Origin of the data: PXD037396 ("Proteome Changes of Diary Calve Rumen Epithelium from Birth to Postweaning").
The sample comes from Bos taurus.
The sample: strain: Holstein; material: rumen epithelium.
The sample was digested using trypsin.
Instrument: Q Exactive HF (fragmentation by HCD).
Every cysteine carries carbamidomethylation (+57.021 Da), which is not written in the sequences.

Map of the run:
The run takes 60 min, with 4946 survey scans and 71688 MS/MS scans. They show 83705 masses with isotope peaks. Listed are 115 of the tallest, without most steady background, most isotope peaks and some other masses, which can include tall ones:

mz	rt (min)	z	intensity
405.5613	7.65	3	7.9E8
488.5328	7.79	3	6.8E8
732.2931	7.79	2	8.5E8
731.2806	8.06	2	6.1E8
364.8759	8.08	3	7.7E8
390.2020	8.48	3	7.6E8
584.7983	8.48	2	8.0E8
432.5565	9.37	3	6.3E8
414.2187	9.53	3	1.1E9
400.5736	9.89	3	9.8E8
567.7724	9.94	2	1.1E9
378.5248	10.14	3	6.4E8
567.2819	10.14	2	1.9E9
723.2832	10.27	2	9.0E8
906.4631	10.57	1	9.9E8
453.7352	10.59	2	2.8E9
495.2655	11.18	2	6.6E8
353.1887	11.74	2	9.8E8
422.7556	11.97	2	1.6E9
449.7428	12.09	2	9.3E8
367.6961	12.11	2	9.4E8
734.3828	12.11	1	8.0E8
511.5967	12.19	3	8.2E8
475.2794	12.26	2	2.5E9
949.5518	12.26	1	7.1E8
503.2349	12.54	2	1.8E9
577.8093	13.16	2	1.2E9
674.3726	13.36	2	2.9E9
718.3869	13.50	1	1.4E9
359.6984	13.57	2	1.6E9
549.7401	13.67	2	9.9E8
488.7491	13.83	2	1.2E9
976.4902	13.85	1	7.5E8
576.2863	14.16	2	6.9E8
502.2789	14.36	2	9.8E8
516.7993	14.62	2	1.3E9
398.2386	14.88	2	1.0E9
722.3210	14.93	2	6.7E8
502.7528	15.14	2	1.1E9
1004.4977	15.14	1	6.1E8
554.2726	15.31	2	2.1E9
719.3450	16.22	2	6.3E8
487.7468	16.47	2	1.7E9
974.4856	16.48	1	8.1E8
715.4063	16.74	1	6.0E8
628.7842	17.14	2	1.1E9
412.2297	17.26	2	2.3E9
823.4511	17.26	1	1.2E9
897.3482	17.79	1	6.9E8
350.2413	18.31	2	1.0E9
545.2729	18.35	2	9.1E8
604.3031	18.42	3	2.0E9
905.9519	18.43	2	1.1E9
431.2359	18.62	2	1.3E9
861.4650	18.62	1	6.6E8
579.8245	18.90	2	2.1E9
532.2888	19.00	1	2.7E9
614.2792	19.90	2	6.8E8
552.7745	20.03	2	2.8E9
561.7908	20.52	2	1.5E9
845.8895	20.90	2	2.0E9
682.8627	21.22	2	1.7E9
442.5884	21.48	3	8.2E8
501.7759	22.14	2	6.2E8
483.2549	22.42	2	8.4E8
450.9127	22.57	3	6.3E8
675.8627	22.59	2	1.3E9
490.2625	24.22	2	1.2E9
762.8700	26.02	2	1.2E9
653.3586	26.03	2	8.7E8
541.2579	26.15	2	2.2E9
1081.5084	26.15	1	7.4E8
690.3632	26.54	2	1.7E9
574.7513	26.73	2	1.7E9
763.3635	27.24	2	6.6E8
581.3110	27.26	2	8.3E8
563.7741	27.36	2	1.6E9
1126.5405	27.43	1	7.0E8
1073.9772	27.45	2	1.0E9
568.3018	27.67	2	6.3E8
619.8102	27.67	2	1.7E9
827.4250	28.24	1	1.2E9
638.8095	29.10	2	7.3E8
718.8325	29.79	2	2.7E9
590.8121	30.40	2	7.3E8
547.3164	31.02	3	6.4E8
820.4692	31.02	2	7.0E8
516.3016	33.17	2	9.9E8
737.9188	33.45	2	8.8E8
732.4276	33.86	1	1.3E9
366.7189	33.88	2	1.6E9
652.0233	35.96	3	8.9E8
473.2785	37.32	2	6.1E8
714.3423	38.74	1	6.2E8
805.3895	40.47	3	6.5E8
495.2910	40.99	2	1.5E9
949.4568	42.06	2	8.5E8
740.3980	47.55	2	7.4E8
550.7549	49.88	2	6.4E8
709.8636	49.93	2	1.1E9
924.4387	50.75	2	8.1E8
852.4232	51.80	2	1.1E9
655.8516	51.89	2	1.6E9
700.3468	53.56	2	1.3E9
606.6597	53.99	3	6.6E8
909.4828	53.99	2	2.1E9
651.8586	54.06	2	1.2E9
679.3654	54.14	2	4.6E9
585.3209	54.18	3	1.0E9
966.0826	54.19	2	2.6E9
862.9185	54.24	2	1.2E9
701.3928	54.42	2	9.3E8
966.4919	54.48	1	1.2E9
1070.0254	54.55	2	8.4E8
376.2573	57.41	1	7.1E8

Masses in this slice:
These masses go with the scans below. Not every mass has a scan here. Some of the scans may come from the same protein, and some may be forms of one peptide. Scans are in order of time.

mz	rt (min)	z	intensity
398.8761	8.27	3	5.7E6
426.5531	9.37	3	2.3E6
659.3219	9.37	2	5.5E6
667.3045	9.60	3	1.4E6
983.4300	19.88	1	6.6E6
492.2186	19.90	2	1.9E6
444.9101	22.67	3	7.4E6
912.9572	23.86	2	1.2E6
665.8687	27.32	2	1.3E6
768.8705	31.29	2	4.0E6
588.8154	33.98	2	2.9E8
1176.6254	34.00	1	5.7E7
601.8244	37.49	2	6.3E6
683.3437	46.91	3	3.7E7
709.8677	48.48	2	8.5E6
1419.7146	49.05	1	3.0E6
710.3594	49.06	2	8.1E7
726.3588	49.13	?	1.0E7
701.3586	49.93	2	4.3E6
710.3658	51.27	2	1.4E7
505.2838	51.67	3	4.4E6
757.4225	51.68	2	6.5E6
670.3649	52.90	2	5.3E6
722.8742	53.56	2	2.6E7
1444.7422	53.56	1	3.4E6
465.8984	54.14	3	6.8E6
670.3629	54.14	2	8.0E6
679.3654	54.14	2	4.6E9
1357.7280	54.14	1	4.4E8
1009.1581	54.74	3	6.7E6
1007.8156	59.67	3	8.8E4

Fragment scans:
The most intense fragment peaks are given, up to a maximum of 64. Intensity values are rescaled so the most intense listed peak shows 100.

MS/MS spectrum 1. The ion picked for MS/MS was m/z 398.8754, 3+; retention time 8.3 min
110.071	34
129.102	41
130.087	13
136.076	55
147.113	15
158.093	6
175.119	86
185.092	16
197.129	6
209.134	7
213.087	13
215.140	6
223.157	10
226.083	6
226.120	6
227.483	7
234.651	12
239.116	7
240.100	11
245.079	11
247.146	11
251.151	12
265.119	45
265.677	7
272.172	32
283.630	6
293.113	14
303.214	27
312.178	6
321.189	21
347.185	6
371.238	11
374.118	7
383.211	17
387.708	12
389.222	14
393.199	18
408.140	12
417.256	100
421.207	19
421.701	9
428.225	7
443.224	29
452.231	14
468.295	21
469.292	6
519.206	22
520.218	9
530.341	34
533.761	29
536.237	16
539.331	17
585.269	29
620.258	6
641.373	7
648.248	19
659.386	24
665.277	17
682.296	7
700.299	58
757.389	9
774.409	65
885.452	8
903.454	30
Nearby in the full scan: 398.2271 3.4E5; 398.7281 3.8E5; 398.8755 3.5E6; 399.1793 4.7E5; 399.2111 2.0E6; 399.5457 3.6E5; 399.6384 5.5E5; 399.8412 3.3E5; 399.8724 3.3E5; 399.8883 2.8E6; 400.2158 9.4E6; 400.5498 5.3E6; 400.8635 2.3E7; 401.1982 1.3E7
Peak labels:
136.076 imm. Y
158.093 y1-NH3
175.119 y1
209.134 y3²⁺
245.079 int. ED
265.119 int. YE-CO
265.677 y4²⁺
293.113 int. YE
303.214 y2
321.189 y5-H2O²⁺
374.118 int. EDE
387.708 y6²⁺
393.199 prec-NH3³⁺
408.140 int. YED
417.256 y3
421.207 b3
443.224 y7-H2O²⁺
452.231 y7²⁺
519.206 b4-NH3
530.341 y4
533.761 y8²⁺
536.237 b4
641.373 y5-H2O
648.248 b5-NH3
659.386 y5
665.277 b5
757.389 y6-NH3
774.409 y6
903.454 y7
Candidate sequences:
- KYEDEINKR [high, 99%]
Source protein: KRT4 protein (KRT4, A4IFP2) (or a close relative)

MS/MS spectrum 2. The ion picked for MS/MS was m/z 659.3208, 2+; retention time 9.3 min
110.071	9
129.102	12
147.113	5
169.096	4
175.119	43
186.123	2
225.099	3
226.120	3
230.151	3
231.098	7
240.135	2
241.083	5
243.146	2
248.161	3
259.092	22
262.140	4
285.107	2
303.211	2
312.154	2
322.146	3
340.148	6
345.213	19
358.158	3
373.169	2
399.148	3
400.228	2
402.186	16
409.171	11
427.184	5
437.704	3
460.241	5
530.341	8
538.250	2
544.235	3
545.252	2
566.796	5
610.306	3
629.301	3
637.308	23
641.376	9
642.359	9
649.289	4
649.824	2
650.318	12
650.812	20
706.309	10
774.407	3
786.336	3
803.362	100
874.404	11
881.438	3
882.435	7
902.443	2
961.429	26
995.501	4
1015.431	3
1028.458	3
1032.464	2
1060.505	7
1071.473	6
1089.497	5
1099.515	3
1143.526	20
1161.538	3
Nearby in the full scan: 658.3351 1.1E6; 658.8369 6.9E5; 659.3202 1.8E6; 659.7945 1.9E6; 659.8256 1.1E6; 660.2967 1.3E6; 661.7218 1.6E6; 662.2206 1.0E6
Against scan 1, this peptide measures about 123.02 Da heavier. The peaks in common include scan 1's y1, y2, y4 and y6. Shifted by that mass: that scan's b3 to 544.235 (b4 here).
Peak labels:
175.119 y1
230.151 b2
303.211 y2
340.148 int. DEI-H2O
358.158 int. DEI
400.228 y3-NH3
530.341 y4
544.235 b4
641.376 y5-H2O
642.359 y5-NH3
650.318 prec-H2O²⁺
650.812 prec-NH3²⁺
774.407 y6
1015.431 b8
1071.473 y8-NH3
1143.526 b9
Candidate sequences:
- TKYEDEINKR, carrying a sodium ion in place of a proton (+21.982 Da) at an undetermined site [fairly high, 90%]
Source protein: KRT4 protein (KRT4, A4IFP2)

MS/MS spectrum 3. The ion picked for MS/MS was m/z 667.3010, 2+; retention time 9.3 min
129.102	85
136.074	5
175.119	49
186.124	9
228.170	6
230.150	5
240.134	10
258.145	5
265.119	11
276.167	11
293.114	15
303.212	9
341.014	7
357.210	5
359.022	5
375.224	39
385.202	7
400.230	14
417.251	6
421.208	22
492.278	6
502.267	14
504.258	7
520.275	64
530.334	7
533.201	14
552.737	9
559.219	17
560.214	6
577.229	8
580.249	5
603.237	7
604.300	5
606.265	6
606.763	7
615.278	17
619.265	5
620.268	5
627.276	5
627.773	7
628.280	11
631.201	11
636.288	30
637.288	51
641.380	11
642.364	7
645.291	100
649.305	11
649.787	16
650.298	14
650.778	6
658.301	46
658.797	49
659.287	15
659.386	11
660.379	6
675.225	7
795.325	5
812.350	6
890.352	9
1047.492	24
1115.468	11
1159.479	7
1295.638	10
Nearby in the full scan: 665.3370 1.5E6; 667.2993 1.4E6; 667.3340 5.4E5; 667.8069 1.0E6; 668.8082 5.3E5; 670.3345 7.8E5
Compared with scan 2, this peptide measures about 15.96 Da heavier. Recurring here: that scan's b2, y1, y2 and y4. Shifted by that mass: that scan's b9 to 1159.479.
Peak labels:
136.074 imm. Y
175.119 y1
230.150 b2
303.212 y2
400.230 y3-NH3
417.251 y3
421.208 int. KYE
530.334 y4
552.737 y8²⁺
580.249 b9²⁺
619.265 b5-H2O
620.268 b5-NH3
637.288 b5
658.301 prec-H2O²⁺
658.797 prec-NH3²⁺
795.325 y6-NH3
812.350 y6
1159.479 b9
Candidate sequences:
- TKYEDEINKR with a calcium ion in place of two protons (+37.947 Da) (unlocalised) [fairly high, 90%]
Source protein: KRT4 protein (KRT4, A4IFP2)

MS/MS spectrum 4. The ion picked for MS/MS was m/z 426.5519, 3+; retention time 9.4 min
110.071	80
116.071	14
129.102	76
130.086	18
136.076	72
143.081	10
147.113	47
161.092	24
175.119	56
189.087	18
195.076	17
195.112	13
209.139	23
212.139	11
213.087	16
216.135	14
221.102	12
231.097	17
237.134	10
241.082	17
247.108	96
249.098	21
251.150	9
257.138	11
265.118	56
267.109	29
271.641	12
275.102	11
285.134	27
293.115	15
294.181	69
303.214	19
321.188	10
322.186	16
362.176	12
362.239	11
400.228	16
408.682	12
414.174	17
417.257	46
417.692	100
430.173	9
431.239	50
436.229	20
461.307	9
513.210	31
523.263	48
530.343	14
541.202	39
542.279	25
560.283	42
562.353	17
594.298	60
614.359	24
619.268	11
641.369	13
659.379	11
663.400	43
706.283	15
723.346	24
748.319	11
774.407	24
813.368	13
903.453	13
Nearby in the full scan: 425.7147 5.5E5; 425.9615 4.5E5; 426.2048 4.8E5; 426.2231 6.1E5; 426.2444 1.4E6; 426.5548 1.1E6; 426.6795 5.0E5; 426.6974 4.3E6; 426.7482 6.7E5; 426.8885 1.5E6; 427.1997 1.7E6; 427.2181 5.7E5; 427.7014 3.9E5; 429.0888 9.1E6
Against scan 2, this peptide measures about 39.99 Da lighter. The peaks in common include that scan's y1, y2, y4 and y6.
Peak labels:
136.076 imm. Y
175.119 y1
195.112 b2-NH3
212.139 b2
303.214 y2
321.188 y5-H2O²⁺
400.228 y3-NH3
417.257 y3
530.343 y4
619.268 b5
641.369 y5-H2O
659.379 y5
748.319 b6
774.407 y6
903.453 y7
Candidate sequences:
- T[Dehydrated]KYEDEINKR [fairly high, 85%]
Source protein: KRT4 protein (KRT4, A4IFP2)

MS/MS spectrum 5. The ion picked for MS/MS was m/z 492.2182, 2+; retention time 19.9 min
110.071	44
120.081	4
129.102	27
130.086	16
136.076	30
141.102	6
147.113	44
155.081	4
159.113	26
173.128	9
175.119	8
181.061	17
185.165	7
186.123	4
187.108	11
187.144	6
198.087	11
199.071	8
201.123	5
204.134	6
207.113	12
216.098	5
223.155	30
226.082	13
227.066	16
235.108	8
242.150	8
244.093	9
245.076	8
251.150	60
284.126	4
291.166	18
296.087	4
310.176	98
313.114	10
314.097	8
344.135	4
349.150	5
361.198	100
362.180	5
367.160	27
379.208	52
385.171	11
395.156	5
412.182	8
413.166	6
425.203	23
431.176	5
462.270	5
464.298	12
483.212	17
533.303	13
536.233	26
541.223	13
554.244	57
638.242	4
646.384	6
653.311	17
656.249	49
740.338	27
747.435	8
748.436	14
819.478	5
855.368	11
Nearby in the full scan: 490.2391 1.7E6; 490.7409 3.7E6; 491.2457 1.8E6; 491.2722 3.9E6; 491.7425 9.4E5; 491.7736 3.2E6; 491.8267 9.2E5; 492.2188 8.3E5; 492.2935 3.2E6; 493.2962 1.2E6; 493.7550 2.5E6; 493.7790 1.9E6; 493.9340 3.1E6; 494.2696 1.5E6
Peak labels:
129.102 y1-H2O
130.086 y1-NH3
136.076 imm. Y
147.113 y1
159.113 int. SV-CO
187.108 int. SV
216.098 a2
226.082 b2-H2O
227.066 b2-NH3
244.093 b2
245.076 int. ED
310.176 y2
313.114 b3-H2O
314.097 b3-NH3
412.182 b4-H2O
413.166 b4-NH3
425.203 y3
431.176 int. DSVE
483.212 prec-H2O²⁺
536.233 y4-H2O
541.223 b5-H2O
554.244 y4
653.311 y5
656.249 b6-H2O
740.338 y6
855.368 y7
Candidate sequences:
- QDSVEDYK [high, 99%]
Source protein: KRT4 protein (KRT4, A4IFP2)

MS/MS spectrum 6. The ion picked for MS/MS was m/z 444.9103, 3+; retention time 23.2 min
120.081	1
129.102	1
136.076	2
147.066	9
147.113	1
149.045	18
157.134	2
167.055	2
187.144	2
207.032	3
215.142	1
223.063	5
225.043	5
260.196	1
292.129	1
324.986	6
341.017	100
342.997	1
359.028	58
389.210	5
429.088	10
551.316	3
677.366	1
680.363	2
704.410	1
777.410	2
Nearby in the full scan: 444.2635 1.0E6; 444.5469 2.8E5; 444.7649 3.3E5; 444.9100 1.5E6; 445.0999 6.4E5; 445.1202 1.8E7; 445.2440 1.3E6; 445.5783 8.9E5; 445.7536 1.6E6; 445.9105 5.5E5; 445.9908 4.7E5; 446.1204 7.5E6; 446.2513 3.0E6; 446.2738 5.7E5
Peak labels:
129.102 y1-H2O
136.076 imm. Y
147.113 y1
260.196 y2
551.316 y4
Candidate sequences:
- SKAE[Dehydrated]AEALYQIK [very low, 15%]
- SKAEAE[Dehydrated]ALYQIK [very low, 15%]
- S[Dehydrated]KAEAEALYQIK [very low, 10%]
Source protein: KRT4 protein (KRT4, A4IFP2), if the peptide is right

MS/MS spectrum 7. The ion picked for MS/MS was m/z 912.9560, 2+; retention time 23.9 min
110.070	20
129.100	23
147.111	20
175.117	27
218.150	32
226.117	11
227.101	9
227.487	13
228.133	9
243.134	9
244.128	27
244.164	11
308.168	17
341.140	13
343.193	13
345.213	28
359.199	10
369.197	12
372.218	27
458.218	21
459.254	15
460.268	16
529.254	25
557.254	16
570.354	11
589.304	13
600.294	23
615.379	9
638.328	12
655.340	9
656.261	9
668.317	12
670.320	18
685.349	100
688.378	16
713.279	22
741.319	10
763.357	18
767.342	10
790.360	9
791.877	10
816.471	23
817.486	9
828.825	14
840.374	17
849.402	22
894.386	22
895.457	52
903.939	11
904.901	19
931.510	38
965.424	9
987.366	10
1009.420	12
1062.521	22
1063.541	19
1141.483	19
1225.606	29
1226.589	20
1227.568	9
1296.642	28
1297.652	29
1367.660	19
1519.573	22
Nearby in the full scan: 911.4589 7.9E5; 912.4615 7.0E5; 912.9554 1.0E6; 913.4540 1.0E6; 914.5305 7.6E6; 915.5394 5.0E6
Peak labels:
129.100 y1-H2O
147.111 y1
218.150 y2
226.117 b2-H2O
227.101 b2-NH3
244.128 b2
343.193 b3
458.218 b4
460.268 y4
529.254 b5
589.304 y5
600.294 b6
688.378 y6
763.357 b7
816.471 y7
840.374 y15-NH3²⁺
894.386 b8
903.939 prec-H2O²⁺
931.510 y8
1009.420 b9
1062.521 y9
1225.606 y10
1296.642 y11
1297.652 y11+i
1367.660 y12
Candidate sequences:
- KDVDAAYMN[Deamidated]KVELEAK [high, 99%]
Source protein: KRT4 protein (KRT4, A4IFP2)

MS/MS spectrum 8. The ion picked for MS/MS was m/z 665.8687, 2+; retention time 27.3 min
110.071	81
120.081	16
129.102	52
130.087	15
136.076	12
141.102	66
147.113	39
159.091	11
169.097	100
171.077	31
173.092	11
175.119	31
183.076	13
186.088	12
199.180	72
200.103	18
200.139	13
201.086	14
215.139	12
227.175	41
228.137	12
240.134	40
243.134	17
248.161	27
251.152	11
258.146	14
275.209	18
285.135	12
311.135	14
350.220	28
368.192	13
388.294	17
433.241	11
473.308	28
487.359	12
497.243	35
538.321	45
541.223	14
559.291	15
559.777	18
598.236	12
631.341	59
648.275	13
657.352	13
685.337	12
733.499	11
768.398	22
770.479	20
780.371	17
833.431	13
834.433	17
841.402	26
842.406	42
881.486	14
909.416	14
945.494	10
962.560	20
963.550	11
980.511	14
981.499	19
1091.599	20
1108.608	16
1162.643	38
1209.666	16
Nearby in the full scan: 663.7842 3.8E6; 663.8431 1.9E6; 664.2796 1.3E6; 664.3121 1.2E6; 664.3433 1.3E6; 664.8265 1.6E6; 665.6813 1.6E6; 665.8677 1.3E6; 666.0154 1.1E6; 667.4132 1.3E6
Peak labels:
120.081 imm. F
129.102 y1-H2O
130.087 y1-NH3
141.102 a2
147.113 y1
169.097 b2
240.134 b3
275.209 y2
388.294 y3
487.359 y4
598.236 b6
657.352 prec-NH3²⁺
733.499 y6
962.560 y8
1091.599 y9
1162.643 y10
Candidate sequences:
- [Delta:H(2)C(2)]-AAAENDFVVLKK [medium, 80%]
Source protein: KRT4 protein (KRT4, A4IFP2), if the peptide is right

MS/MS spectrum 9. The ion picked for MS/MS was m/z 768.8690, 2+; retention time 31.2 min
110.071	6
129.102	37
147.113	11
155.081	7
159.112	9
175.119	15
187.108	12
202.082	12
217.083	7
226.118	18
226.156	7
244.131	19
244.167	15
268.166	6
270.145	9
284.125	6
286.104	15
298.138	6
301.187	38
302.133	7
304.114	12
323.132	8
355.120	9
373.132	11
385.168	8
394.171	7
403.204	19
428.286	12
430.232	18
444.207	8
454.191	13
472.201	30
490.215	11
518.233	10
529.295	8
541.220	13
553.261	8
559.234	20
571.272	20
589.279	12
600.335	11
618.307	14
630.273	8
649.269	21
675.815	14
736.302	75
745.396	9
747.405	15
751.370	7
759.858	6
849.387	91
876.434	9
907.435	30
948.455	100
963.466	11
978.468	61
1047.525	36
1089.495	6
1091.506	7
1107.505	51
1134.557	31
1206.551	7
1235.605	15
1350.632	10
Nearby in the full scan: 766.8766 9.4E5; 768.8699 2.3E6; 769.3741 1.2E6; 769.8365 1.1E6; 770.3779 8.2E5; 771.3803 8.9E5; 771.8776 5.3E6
Peak labels:
159.112 a2
175.119 y1
187.108 b2
217.083 int. DT
284.125 b3-H2O
286.104 int. SDT-H2O
302.133 b3
304.114 int. SDT
385.168 b4-H2O
403.204 y3
472.201 b5-H2O
490.215 b5
518.233 y4
571.272 b6-H2O
589.279 b6
618.307 y11²⁺
649.269 y5
675.815 y12²⁺
736.302 y6
759.858 prec-H2O²⁺
849.387 y7
948.455 y8
1047.525 y9
1235.605 y11
1350.632 y12
Candidate sequences:
- VSDTSVVLSMDNNR [high, 99%]
Source protein: KRT4 protein (KRT4, A4IFP2) (or a close relative)
Probable second peptide in the scan: SNEDQSMGNWQIK, 2+, precursor 768.84. Ions: y1 147.113, b2 202.082, y6 745.396, y7 876.434, y8 963.466, y10 1206.551

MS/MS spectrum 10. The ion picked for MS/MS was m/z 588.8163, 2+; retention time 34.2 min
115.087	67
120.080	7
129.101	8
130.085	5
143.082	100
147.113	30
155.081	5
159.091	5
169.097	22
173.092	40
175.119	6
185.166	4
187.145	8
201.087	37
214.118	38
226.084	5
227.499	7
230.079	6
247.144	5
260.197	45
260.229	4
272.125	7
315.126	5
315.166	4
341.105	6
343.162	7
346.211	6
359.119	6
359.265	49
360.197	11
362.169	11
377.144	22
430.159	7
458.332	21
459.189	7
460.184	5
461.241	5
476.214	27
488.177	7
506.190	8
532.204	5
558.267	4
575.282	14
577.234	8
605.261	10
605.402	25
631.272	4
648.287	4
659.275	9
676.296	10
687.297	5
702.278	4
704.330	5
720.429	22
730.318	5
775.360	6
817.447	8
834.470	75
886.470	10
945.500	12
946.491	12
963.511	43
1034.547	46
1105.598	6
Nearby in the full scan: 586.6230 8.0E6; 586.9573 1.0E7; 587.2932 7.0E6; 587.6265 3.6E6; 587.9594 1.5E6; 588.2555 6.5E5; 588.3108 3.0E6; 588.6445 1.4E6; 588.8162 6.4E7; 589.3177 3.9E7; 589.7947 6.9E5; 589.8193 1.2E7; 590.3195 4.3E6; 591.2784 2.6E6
Peak labels:
115.087 a2
120.080 imm. F
129.101 y1-H2O
130.085 y1-NH3
143.082 b2
147.113 y1
173.092 int. AE-CO
201.087 int. AE
214.118 b3
230.079 int. ND
247.144 int. FV
260.197 y2
272.125 int. AAE
315.166 a4
343.162 b4
346.211 int. FVV
359.119 int. END
359.265 y3
362.169 int. DFV
377.144 int. NDF
430.159 int. AEND
458.332 y4
461.241 int. DFVV
476.214 int. NDFV
506.190 int. ENDF
605.402 y5
702.278 b7-NH3
720.429 y6
817.447 y7-NH3
834.470 y7
945.500 y8-H2O
946.491 y8-NH3
963.511 y8
1034.547 y9
1105.598 y10
Candidate sequences:
- AAAENDFVVLK [high, 99%]
Source protein: KRT4 protein (KRT4, A4IFP2)

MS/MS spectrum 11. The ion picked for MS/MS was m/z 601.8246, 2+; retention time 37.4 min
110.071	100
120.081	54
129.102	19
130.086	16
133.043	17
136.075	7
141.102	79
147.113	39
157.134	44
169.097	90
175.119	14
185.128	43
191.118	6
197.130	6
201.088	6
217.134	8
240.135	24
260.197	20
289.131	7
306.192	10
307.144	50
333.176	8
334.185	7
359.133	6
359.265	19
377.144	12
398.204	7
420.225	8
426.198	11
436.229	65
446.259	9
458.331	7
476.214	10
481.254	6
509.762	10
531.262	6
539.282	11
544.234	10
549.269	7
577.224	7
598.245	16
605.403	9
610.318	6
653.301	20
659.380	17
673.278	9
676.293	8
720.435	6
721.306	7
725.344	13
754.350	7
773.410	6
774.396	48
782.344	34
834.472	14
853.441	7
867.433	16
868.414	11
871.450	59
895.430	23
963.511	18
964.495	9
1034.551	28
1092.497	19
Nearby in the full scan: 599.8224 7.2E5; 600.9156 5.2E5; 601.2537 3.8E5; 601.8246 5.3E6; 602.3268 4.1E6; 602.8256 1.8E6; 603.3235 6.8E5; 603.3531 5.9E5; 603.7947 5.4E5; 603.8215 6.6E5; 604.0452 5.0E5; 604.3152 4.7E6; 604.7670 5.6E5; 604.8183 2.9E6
Relative to scan 10, this peptide measures about 26.02 Da heavier. Shared peaks include that scan's y2, y3, y4, y5, y6, y7, y8 and y9. Shifted by that mass: that scan's b2 to 169.097, b3 to 240.135.
Peak labels:
120.081 imm. F
129.102 y1-H2O
130.086 y1-NH3
141.102 a2
147.113 y1
169.097 b2
240.135 b3
260.197 y2
359.265 y3
377.144 int. NDF
458.331 y4
476.214 int. NDFV
598.245 b6
605.403 y5
720.435 y6
834.472 y7
963.511 y8
1034.551 y9
Candidate sequences:
- [Delta:H(2)C(2)]-AAAENDFVVLK [fairly high, 85%]
Source protein: KRT4 protein (KRT4, A4IFP2)

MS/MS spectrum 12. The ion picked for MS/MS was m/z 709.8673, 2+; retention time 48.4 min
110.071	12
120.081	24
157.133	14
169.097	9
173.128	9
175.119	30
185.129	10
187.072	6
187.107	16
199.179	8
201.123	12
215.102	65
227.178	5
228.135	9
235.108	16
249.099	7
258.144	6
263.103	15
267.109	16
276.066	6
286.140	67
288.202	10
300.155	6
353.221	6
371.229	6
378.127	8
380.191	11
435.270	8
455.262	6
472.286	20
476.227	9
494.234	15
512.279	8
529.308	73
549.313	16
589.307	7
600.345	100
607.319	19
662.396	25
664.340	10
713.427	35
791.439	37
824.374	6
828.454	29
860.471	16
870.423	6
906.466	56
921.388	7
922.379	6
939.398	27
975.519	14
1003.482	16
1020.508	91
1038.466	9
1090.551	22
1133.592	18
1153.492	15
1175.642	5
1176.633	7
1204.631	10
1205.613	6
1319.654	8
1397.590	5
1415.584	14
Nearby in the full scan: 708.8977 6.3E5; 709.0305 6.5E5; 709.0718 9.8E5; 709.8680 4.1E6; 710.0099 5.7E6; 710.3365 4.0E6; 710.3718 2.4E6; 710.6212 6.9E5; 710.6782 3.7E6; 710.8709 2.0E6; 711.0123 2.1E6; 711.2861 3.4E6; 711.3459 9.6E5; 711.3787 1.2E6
Peak labels:
120.081 imm. F
157.133 int. AL-CO
175.119 y1
185.129 int. AL
187.072 int. DA
187.107 a2
215.102 b2
228.135 int. LN
258.144 a3
286.140 b3
288.202 y2
300.155 int. DAL
435.270 y3
549.313 y4
662.396 y5
791.439 y6
870.423 b8
906.466 y7
1003.482 y8-NH3
1020.508 y8
1133.592 y9
1204.631 y10
1319.654 y11
Candidate sequences:
- VDALNDEINFLR [high, 99%]
Source protein: KRT4 protein (KRT4, A4IFP2)
Probable second peptide in the scan: QLSEVFIQLPSR, 2+, precursor 708.90. Ions: y4 472.286, y5 600.345, y6 713.427, y10 1175.642

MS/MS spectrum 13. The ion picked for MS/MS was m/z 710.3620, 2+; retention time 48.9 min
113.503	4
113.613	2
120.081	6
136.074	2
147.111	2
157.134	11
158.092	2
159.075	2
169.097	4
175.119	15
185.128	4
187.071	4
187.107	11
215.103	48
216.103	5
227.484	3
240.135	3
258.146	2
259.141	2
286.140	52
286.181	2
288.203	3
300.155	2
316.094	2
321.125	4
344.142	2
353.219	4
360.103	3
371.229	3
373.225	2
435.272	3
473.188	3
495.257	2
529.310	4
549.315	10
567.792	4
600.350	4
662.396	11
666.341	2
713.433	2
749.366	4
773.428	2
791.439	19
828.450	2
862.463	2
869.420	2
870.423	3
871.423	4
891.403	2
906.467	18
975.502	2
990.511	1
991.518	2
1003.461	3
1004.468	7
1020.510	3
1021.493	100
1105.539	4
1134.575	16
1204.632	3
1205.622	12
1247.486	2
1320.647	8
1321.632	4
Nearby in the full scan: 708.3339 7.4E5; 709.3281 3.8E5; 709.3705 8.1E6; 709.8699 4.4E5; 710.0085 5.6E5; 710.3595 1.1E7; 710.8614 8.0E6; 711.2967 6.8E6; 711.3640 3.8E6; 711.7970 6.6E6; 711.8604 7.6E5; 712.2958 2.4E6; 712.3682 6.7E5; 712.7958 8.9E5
Relative to scan 12, the neutral mass is about 0.99 Da heavier. Shared peaks include that scan's b3, y1, y2, y3, y4, y5, y6 and y7. Shifted by that mass: scan 12's y8 to 1021.493, y9 to 1134.575, y10 to 1205.622, y11 to 1320.647.
Peak labels:
120.081 imm. F
157.134 int. AL-CO
158.092 y1-NH3
159.075 int. DA-CO
175.119 y1
185.128 int. AL
187.071 int. DA
187.107 a2
215.103 b2
258.146 a3
286.140 b3
288.203 y2
300.155 int. DAL
344.142 int. LN[Deamidated]D
360.103 int. N[Deamidated]DE
435.272 y3
473.188 int. LN[Deamidated]DE
549.315 y4
567.792 y9²⁺
662.396 y5
773.428 y6-H2O
791.439 y6
906.467 y7
1004.468 y8-NH3
1021.493 y8
1134.575 y9
1205.622 y10
1320.647 y11
Candidate sequences:
- VDALN[Deamidated]DEINFLR [high, 99%]
Source protein: KRT4 protein (KRT4, A4IFP2)

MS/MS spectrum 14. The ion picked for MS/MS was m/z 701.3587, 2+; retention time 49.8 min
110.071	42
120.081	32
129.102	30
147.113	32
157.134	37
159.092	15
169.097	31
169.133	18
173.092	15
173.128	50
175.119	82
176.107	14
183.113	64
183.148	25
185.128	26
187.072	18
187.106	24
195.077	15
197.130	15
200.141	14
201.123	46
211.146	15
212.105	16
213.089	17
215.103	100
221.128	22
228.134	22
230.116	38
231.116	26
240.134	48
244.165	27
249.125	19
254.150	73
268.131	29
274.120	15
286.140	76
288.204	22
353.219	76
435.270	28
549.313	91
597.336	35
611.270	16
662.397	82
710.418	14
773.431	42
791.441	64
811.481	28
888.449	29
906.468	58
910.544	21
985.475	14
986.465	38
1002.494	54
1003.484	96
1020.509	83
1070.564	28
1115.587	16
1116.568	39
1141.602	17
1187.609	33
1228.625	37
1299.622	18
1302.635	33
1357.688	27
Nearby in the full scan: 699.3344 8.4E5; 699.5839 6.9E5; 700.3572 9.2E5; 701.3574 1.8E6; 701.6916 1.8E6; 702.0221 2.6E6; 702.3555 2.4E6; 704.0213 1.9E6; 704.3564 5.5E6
Relative to scan 12, this peptide measures about 17.02 Da lighter. Shared peaks include that scan's b3, y1, y2, y3, y4, y5, y6 and y7. Moved by the same mass: that scan's y8 to 1003.484, y9 to 1116.568, y10 to 1187.609, y11 to 1302.635.
Peak labels:
120.081 imm. F
157.134 int. AL-CO
175.119 y1
185.128 int. AL
187.072 int. DA
187.106 a2
200.141 int. IN-CO
215.103 b2
228.134 int. IN
268.131 b3-H2O
286.140 b3
288.204 y2
435.270 y3
549.313 y4
611.270 b6
662.397 y5
773.431 y6-H2O
791.441 y6
888.449 y7-H2O
906.468 y7
985.475 y8-H2O
986.465 y8-NH3
1003.484 y8
1116.568 y9
1187.609 y10
1302.635 y11
Candidate sequences:
- VDALN[Ammonia-loss]DEINFLR [medium, 75%]
Source protein: KRT4 protein (KRT4, A4IFP2), if the peptide is right

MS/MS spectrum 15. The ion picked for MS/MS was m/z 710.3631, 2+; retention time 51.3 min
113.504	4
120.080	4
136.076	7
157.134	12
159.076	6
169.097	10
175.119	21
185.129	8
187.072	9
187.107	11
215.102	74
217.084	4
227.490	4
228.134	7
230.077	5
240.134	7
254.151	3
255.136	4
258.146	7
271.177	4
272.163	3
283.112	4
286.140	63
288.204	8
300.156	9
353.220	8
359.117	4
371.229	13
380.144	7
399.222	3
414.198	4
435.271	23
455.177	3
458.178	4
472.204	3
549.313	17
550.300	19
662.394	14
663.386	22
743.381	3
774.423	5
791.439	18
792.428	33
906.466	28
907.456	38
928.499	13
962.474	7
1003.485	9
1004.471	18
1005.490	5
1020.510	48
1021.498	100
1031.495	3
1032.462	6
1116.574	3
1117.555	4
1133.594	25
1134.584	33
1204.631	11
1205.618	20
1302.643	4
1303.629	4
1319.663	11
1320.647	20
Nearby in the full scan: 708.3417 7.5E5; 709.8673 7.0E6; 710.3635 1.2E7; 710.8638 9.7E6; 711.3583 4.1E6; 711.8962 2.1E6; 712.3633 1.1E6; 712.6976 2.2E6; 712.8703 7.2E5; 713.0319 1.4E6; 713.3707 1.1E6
The same precursor as scan 13, but 2 min later. A modification may sit on another residue here, which would move the fragments between the two sites. Shared peaks include that scan's b3, y1, y2, y3, y8, y9, y10 and y11.
Peak labels:
120.080 imm. F
157.134 int. AL-CO
159.076 int. DA-CO
175.119 y1
185.129 int. AL
187.072 int. DA
187.107 a2
215.102 b2
228.134 int. LN
230.077 int. ND
258.146 a3
271.177 y2-NH3
286.140 b3
288.204 y2
300.156 int. DAL
371.229 a4
399.222 b4
414.198 int. DALN
435.271 y3
472.204 int. LNDE
550.300 y4
663.386 y5
774.423 y6-H2O
792.428 y6
907.456 y7
1003.485 y8-H2O
1004.471 y8-NH3
1021.498 y8
1116.574 y9-H2O
1117.555 y9-NH3
1134.584 y9
1205.618 y10
1302.643 y11-H2O
1303.629 y11-NH3
1320.647 y11
Candidate sequences:
- VDALNDEIN[Deamidated]FLR [high, 98%]
Source protein: KRT4 protein (KRT4, A4IFP2)

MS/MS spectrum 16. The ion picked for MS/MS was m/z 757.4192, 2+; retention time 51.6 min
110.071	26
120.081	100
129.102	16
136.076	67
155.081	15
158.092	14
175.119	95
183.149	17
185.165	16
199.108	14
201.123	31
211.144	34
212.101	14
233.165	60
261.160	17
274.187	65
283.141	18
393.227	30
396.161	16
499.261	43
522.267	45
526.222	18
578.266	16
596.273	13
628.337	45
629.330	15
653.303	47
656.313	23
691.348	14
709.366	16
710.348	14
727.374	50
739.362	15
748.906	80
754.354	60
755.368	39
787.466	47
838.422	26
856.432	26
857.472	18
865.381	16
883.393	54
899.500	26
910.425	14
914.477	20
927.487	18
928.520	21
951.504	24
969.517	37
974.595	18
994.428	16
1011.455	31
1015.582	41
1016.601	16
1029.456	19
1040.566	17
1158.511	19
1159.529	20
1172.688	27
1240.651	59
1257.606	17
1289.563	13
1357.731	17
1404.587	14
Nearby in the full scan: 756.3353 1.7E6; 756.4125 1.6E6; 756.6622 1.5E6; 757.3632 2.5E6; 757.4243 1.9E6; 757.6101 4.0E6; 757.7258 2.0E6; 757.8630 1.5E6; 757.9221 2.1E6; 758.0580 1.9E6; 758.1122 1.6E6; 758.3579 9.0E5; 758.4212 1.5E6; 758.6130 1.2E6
Peak labels:
158.092 y1-NH3
175.119 y1
274.187 y2
499.261 b4
709.366 b6-H2O
710.348 b6-NH3
727.374 b6
748.906 prec-NH3²⁺
787.466 y7
927.487 b8
1015.582 y9
1040.566 b9
1240.651 b11
1357.731 y12
Candidate sequences:
- RNLDLDSIIAEVR [high, 99%]
Source protein: KRT4 protein (KRT4, A4IFP2)

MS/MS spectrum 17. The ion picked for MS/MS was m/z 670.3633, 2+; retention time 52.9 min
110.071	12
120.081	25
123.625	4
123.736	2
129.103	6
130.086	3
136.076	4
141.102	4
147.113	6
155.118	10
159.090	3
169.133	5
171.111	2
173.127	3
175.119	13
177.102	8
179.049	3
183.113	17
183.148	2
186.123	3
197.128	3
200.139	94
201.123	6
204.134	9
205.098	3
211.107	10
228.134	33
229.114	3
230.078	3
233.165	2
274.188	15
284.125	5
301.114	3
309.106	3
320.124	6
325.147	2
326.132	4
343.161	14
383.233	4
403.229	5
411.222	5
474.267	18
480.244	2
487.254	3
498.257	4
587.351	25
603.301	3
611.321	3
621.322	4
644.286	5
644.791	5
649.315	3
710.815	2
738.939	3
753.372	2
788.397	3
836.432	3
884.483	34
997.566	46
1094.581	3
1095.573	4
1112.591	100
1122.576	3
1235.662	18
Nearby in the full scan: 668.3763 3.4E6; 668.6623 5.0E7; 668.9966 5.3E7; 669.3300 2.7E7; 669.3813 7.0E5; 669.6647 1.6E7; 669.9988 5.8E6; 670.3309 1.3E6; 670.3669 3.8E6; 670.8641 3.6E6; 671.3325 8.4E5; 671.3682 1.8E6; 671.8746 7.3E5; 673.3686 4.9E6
Relative to scan 16, the neutral mass is about 174.11 Da lighter. The peaks in common include scan 16's y1 and y2. Shifted by that mass: that scan's b8 to 753.372 (b7 here).
Peak labels:
173.127 int. SI-CO
175.119 y1
183.113 int. SI-H2O
200.139 a2
201.123 int. SI
211.107 b2-NH3
228.134 b2
274.188 y2
325.147 b3-H2O
326.132 b3-NH3
343.161 b3
403.229 y3
411.222 int. LD[Dehydrated]SI
474.267 y4
587.351 y5
753.372 b7
884.483 y8
997.566 y9
1094.581 y10-H2O
1095.573 y10-NH3
1112.591 y10
Candidate sequences:
- NLDLD[Dehydrated]SIIAEVR [low, 50%]
- NLDLDS[Dehydrated]IIAEVR [very low, 35%]
Source protein: KRT4 protein (KRT4, A4IFP2)

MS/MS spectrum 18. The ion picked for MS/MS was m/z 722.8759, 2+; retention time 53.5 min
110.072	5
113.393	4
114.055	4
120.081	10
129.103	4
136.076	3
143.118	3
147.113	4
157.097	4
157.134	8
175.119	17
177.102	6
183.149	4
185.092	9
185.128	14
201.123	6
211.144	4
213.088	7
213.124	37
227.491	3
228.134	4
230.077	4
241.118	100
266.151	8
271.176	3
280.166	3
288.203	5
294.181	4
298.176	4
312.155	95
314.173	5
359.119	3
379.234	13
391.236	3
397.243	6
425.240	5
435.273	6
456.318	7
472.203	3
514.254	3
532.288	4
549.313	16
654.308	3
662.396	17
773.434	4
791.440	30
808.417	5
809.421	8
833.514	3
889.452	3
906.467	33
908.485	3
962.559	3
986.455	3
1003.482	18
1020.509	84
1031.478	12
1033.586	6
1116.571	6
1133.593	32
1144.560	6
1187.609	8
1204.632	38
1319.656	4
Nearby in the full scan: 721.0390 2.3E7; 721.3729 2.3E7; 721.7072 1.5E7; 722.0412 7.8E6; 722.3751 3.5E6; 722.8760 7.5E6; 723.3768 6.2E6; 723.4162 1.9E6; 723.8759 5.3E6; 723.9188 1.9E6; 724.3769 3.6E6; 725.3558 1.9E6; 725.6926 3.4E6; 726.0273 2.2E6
Relative to scan 12, the neutral mass is about 26.02 Da heavier. Shared peaks include that scan's y4, y5, y6, y7, y8, y9, y10 and y11. Moved by the same mass: scan 12's b2 to 241.118, b3 to 312.155.
Peak labels:
120.081 imm. F
157.134 int. AL-CO
175.119 y1
185.128 int. AL
213.124 a2
228.134 int. LN
230.077 int. ND
241.118 b2
271.176 y2-NH3
288.203 y2
312.155 b3
359.119 int. NDE
397.243 a4
425.240 b4
435.273 y3
472.203 int. LNDE
532.288 y4-NH3
549.313 y4
654.308 b6
662.396 y5
773.434 y6-H2O
791.440 y6
906.467 y7
1003.482 y8-NH3
1020.509 y8
1116.571 y9-NH3
1133.593 y9
1187.609 y10-NH3
1204.632 y10
1319.656 y11
Candidate sequences:
- [Delta:H(2)C(2)]-VDALNDEINFLR [fairly high, 90%]
Source protein: KRT4 protein (KRT4, A4IFP2)

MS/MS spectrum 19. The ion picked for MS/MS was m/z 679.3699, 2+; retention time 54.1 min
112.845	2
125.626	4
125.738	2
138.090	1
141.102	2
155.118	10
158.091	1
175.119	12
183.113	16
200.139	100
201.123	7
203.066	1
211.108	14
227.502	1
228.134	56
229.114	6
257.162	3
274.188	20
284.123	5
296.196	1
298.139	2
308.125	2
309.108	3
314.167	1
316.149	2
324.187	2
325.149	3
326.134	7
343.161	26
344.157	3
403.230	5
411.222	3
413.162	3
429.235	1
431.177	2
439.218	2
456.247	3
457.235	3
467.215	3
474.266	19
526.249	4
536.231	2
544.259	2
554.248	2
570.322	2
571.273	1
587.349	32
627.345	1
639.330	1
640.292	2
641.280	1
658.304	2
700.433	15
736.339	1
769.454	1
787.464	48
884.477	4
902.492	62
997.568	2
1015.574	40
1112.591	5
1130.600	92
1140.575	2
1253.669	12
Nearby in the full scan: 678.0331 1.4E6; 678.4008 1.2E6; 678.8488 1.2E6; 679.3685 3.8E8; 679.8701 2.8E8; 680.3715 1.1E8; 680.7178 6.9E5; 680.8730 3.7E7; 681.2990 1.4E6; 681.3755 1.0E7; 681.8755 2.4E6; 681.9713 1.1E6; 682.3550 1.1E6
Against scan 16, the neutral mass is about 156.10 Da lighter. The peaks in common include scan 16's y1, y2, y7 and y9. Moved by the same mass: scan 16's b4 to 343.161 (b3 here), b6 to 571.273 (b5 here), b9 to 884.477 (b8 here).
Peak labels:
158.091 y1-NH3
175.119 y1
183.113 int. SI-H2O
200.139 a2
201.123 int. SI
203.066 int. DS
211.108 b2-NH3
228.134 b2
257.162 y2-NH3
274.188 y2
298.139 int. LDS-H2O
316.149 int. LDS
325.149 b3-H2O
326.134 b3-NH3
343.161 b3
403.230 y3
429.235 int. LDSI
431.177 int. DLDS
439.218 b4-NH3
456.247 b4
457.235 y4-NH3
474.266 y4
554.248 b5-NH3
570.322 y5-NH3
571.273 b5
587.349 y5
640.292 b6-H2O
641.280 b6-NH3
658.304 b6
700.433 y6
769.454 y7-H2O
787.464 y7
884.477 b8
902.492 y8
997.568 y9-H2O
1015.574 y9
1112.591 y10-H2O
1130.600 y10
Candidate sequences:
- NLDLDSIIAEVR [high, 99%]
Source protein: KRT4 protein (KRT4, A4IFP2)

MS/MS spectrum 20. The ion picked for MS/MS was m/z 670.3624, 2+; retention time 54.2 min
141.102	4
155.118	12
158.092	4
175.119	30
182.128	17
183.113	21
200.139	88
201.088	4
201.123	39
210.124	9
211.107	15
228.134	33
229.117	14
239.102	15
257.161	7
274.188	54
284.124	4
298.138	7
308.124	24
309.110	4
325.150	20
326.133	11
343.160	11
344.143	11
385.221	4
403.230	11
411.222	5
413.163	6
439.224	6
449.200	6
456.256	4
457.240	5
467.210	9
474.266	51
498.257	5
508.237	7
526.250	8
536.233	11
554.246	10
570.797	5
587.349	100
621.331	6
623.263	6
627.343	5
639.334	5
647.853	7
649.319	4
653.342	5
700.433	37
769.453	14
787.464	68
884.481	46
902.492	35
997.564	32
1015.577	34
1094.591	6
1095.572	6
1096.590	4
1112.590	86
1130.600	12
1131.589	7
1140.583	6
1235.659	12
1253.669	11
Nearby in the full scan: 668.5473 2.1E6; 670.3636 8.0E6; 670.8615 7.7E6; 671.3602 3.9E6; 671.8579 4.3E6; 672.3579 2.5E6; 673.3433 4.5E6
Against scan 19, the neutral mass is about 18.02 Da lighter. Shared peaks include that scan's y2, y3, y4, y5, y6, y7, y8 and y9. Moved by the same mass: scan 19's b3 to 325.150, y10 to 1112.590.
Peak labels:
158.092 y1-NH3
175.119 y1
183.113 int. SI-H2O
200.139 a2
201.088 int. AE
201.123 int. SI
210.124 b2-H2O
211.107 b2-NH3
228.134 b2
229.117 int. LD
257.161 y2-NH3
274.188 y2
308.124 b3-NH3
325.150 b3
326.133 int. D[Dehydrated]LD
385.221 y3-H2O
403.230 y3
413.163 int. D[Dehydrated]LDS
456.256 y4-H2O
457.240 y4-NH3
474.266 y4
536.233 b5-NH3
587.349 y5
623.263 b6-NH3
700.433 y6
769.453 y7-H2O
787.464 y7
884.481 y8-H2O
902.492 y8
997.564 y9-H2O
1015.577 y9
1094.591 y10-H2O
1095.572 y10-NH3
1112.590 y10
Candidate sequences:
- NLD[Dehydrated]LDSIIAEVR [low, 60%]
- NLDLD[Dehydrated]SIIAEVR [very low, 25%]
Source protein: KRT4 protein (KRT4, A4IFP2)

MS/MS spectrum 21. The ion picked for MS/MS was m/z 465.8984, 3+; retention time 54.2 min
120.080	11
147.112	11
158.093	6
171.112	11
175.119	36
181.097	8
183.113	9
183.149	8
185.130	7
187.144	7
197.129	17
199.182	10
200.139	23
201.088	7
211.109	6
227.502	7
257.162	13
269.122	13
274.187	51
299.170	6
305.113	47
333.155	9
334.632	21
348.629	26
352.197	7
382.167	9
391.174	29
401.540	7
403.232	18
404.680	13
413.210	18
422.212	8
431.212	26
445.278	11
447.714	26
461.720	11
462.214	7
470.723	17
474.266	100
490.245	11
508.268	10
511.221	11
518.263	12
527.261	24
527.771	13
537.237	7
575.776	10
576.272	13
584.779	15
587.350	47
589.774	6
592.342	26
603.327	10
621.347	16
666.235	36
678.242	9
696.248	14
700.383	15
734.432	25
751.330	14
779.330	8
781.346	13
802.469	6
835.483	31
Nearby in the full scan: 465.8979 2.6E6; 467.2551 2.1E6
Relative to scan 19, this peptide measures about 37.95 Da heavier. Shared peaks include that scan's y1, y2, y3, y4 and y5. Moved by the same mass: that scan's b6 to 696.248.
Peak labels:
158.093 y1-NH3
175.119 y1
185.130 int. IA
200.139 a2
201.088 int. AE
211.109 b2-NH3
257.162 y2-NH3
274.187 y2
403.232 y3
461.720 y8-H2O²⁺
462.214 y8-NH3²⁺
470.723 y8²⁺
474.266 y4
518.263 y9-H2O²⁺
527.261 y9²⁺
575.776 y10-H2O²⁺
584.779 y10²⁺
587.350 y5
678.242 b6-H2O
696.248 b6
Candidate sequences:
- NLDLDSIIAEVR with a calcium ion in place of two protons (+37.947 Da) (unlocalised) [fairly high, 90%]
Source protein: KRT4 protein (KRT4, A4IFP2)

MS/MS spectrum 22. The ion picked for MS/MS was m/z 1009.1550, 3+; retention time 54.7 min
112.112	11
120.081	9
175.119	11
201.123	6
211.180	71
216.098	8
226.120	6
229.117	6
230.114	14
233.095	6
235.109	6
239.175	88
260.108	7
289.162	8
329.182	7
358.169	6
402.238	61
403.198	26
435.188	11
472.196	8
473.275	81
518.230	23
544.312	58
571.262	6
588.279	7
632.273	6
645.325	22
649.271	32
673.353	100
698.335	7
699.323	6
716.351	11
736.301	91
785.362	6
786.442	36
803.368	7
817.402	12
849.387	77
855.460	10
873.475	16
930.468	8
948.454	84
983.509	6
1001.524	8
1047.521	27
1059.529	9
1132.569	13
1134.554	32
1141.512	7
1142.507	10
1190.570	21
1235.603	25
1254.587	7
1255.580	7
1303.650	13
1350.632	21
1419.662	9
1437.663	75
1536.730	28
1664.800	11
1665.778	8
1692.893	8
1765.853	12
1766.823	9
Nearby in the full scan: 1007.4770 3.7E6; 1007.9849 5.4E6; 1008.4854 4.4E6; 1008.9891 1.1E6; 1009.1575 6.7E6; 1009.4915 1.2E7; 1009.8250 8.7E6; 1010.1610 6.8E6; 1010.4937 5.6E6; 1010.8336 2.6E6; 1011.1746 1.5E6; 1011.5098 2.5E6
Against scan 9, this peptide measures about 1488.72 Da heavier. The peaks in common include scan 9's y4, y5, y6, y7, y8, y9, y11 and y12.
Peak labels:
175.119 y1
201.123 int. LS
211.180 a2
216.098 int. SQ
230.114 int. QT
235.109 int. YA
239.175 b2
260.108 int. QM
289.162 y2
329.182 int. LSQ
358.169 int. QTQ
402.238 b3
435.188 int. YAAE
473.275 b4
518.230 y4
544.312 b5
649.271 y5
673.353 b6
736.301 y6
786.442 b7
849.387 y7
855.460 b8-H2O
873.475 b8
948.454 y8
983.509 b9-H2O
1001.524 b9
1047.521 y9
1132.569 b10
1134.554 y10
1235.603 y11
1350.632 y12
1419.662 y13-H2O
1437.663 y13
1536.730 y14
1664.800 y15
Candidate sequences:
- [Delta:H(2)C(2)]-VLYAAELSQMQTQVSDTSVVLSMDNNR [fairly high, 90%]
Source protein: KRT4 protein (KRT4, A4IFP2)

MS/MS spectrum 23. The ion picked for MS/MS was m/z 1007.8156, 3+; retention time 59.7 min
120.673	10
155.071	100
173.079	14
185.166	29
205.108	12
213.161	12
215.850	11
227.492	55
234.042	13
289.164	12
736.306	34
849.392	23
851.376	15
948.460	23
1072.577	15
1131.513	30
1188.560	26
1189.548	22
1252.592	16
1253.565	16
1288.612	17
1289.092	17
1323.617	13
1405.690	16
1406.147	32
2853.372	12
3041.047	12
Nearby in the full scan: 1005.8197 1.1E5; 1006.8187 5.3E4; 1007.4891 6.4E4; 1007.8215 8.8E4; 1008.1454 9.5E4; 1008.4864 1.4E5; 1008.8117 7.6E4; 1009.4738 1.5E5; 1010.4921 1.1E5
Peak labels:
185.166 a2
213.161 b2
289.164 y2
736.306 y6
849.392 y7
948.460 y8
1131.513 y20²⁺
1252.592 y22²⁺
1323.617 y24²⁺
Candidate sequences:
- VLYAAELSQMQTQVSDTSVVLSMDNNR plus a sodium ion in place of a proton (+21.982 Da), site not determined [low, 40%]
Source protein: KRT4 protein (KRT4, A4IFP2), if the peptide is right

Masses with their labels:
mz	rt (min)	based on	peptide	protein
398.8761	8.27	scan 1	KYEDEINKR	KRT4 (or a close relative)
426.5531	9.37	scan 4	T[Dehydrated]KYEDEINKR	KRT4
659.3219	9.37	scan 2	TKYEDEINKR plus a sodium ion in place of a proton (+21.982 Da), site not determined	KRT4
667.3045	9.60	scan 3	TKYEDEINKR and a calcium ion in place of two protons (+37.947 Da), position not fixed by the fragments	KRT4
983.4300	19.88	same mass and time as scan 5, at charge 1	QDSVEDYK	KRT4
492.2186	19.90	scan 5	QDSVEDYK	KRT4
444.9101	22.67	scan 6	SKAE[Dehydrated]AEALYQIK (only a guess)	KRT4, if the peptide is right
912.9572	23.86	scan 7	KDVDAAYMN[Deamidated]KVELEAK	KRT4
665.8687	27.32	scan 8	[Delta:H(2)C(2)]-AAAENDFVVLKK (uncertain)	KRT4, if the peptide is right
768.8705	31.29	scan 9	VSDTSVVLSMDNNR	KRT4 (or a close relative)
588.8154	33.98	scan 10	AAAENDFVVLK	KRT4
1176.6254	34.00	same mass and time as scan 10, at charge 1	AAAENDFVVLK	KRT4
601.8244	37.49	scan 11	[Delta:H(2)C(2)]-AAAENDFVVLK	KRT4
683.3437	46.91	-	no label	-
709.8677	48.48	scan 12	VDALNDEINFLR	KRT4
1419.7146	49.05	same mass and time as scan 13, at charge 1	VDALN[Deamidated]DEINFLR	KRT4
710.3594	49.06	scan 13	VDALN[Deamidated]DEINFLR	KRT4
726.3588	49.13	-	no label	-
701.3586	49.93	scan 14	VDALN[Ammonia-loss]DEINFLR (uncertain)	KRT4, if the peptide is right
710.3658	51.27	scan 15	VDALNDEIN[Deamidated]FLR	KRT4
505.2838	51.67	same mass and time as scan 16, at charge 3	RNLDLDSIIAEVR	KRT4
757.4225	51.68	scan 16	RNLDLDSIIAEVR	KRT4
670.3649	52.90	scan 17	NLDLD[Dehydrated]SIIAEVR (site uncertain)	KRT4
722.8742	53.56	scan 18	[Delta:H(2)C(2)]-VDALNDEINFLR	KRT4
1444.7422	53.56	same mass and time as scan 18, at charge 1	[Delta:H(2)C(2)]-VDALNDEINFLR	KRT4
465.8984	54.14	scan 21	NLDLDSIIAEVR and a calcium ion in place of two protons (+37.947 Da), position not fixed by the fragments	KRT4
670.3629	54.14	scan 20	NLD[Dehydrated]LDSIIAEVR (site uncertain)	KRT4
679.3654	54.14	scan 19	NLDLDSIIAEVR	KRT4
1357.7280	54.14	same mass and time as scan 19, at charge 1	NLDLDSIIAEVR	KRT4
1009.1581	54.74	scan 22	[Delta:H(2)C(2)]-VLYAAELSQMQTQVSDTSVVLSMDNNR	KRT4
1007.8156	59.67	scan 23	VLYAAELSQMQTQVSDTSVVLSMDNNR + a sodium ion in place of a proton (+21.982 Da) (site open) (only a guess)	KRT4, if the peptide is right

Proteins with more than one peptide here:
- Scans 1, 2, 3, 4, 5, 7, 9, 10, 11, 12, 13, 15, 16, 17, 18, 19, 20, 21 and 22: 10 peptides of KRT4 protein (KRT4, A4IFP2). These scans cover residues 227-322 of its 549 residues. 2 of the peptides could also come from a close relative. Scans 6, 8, 14 and 23 may belong here too.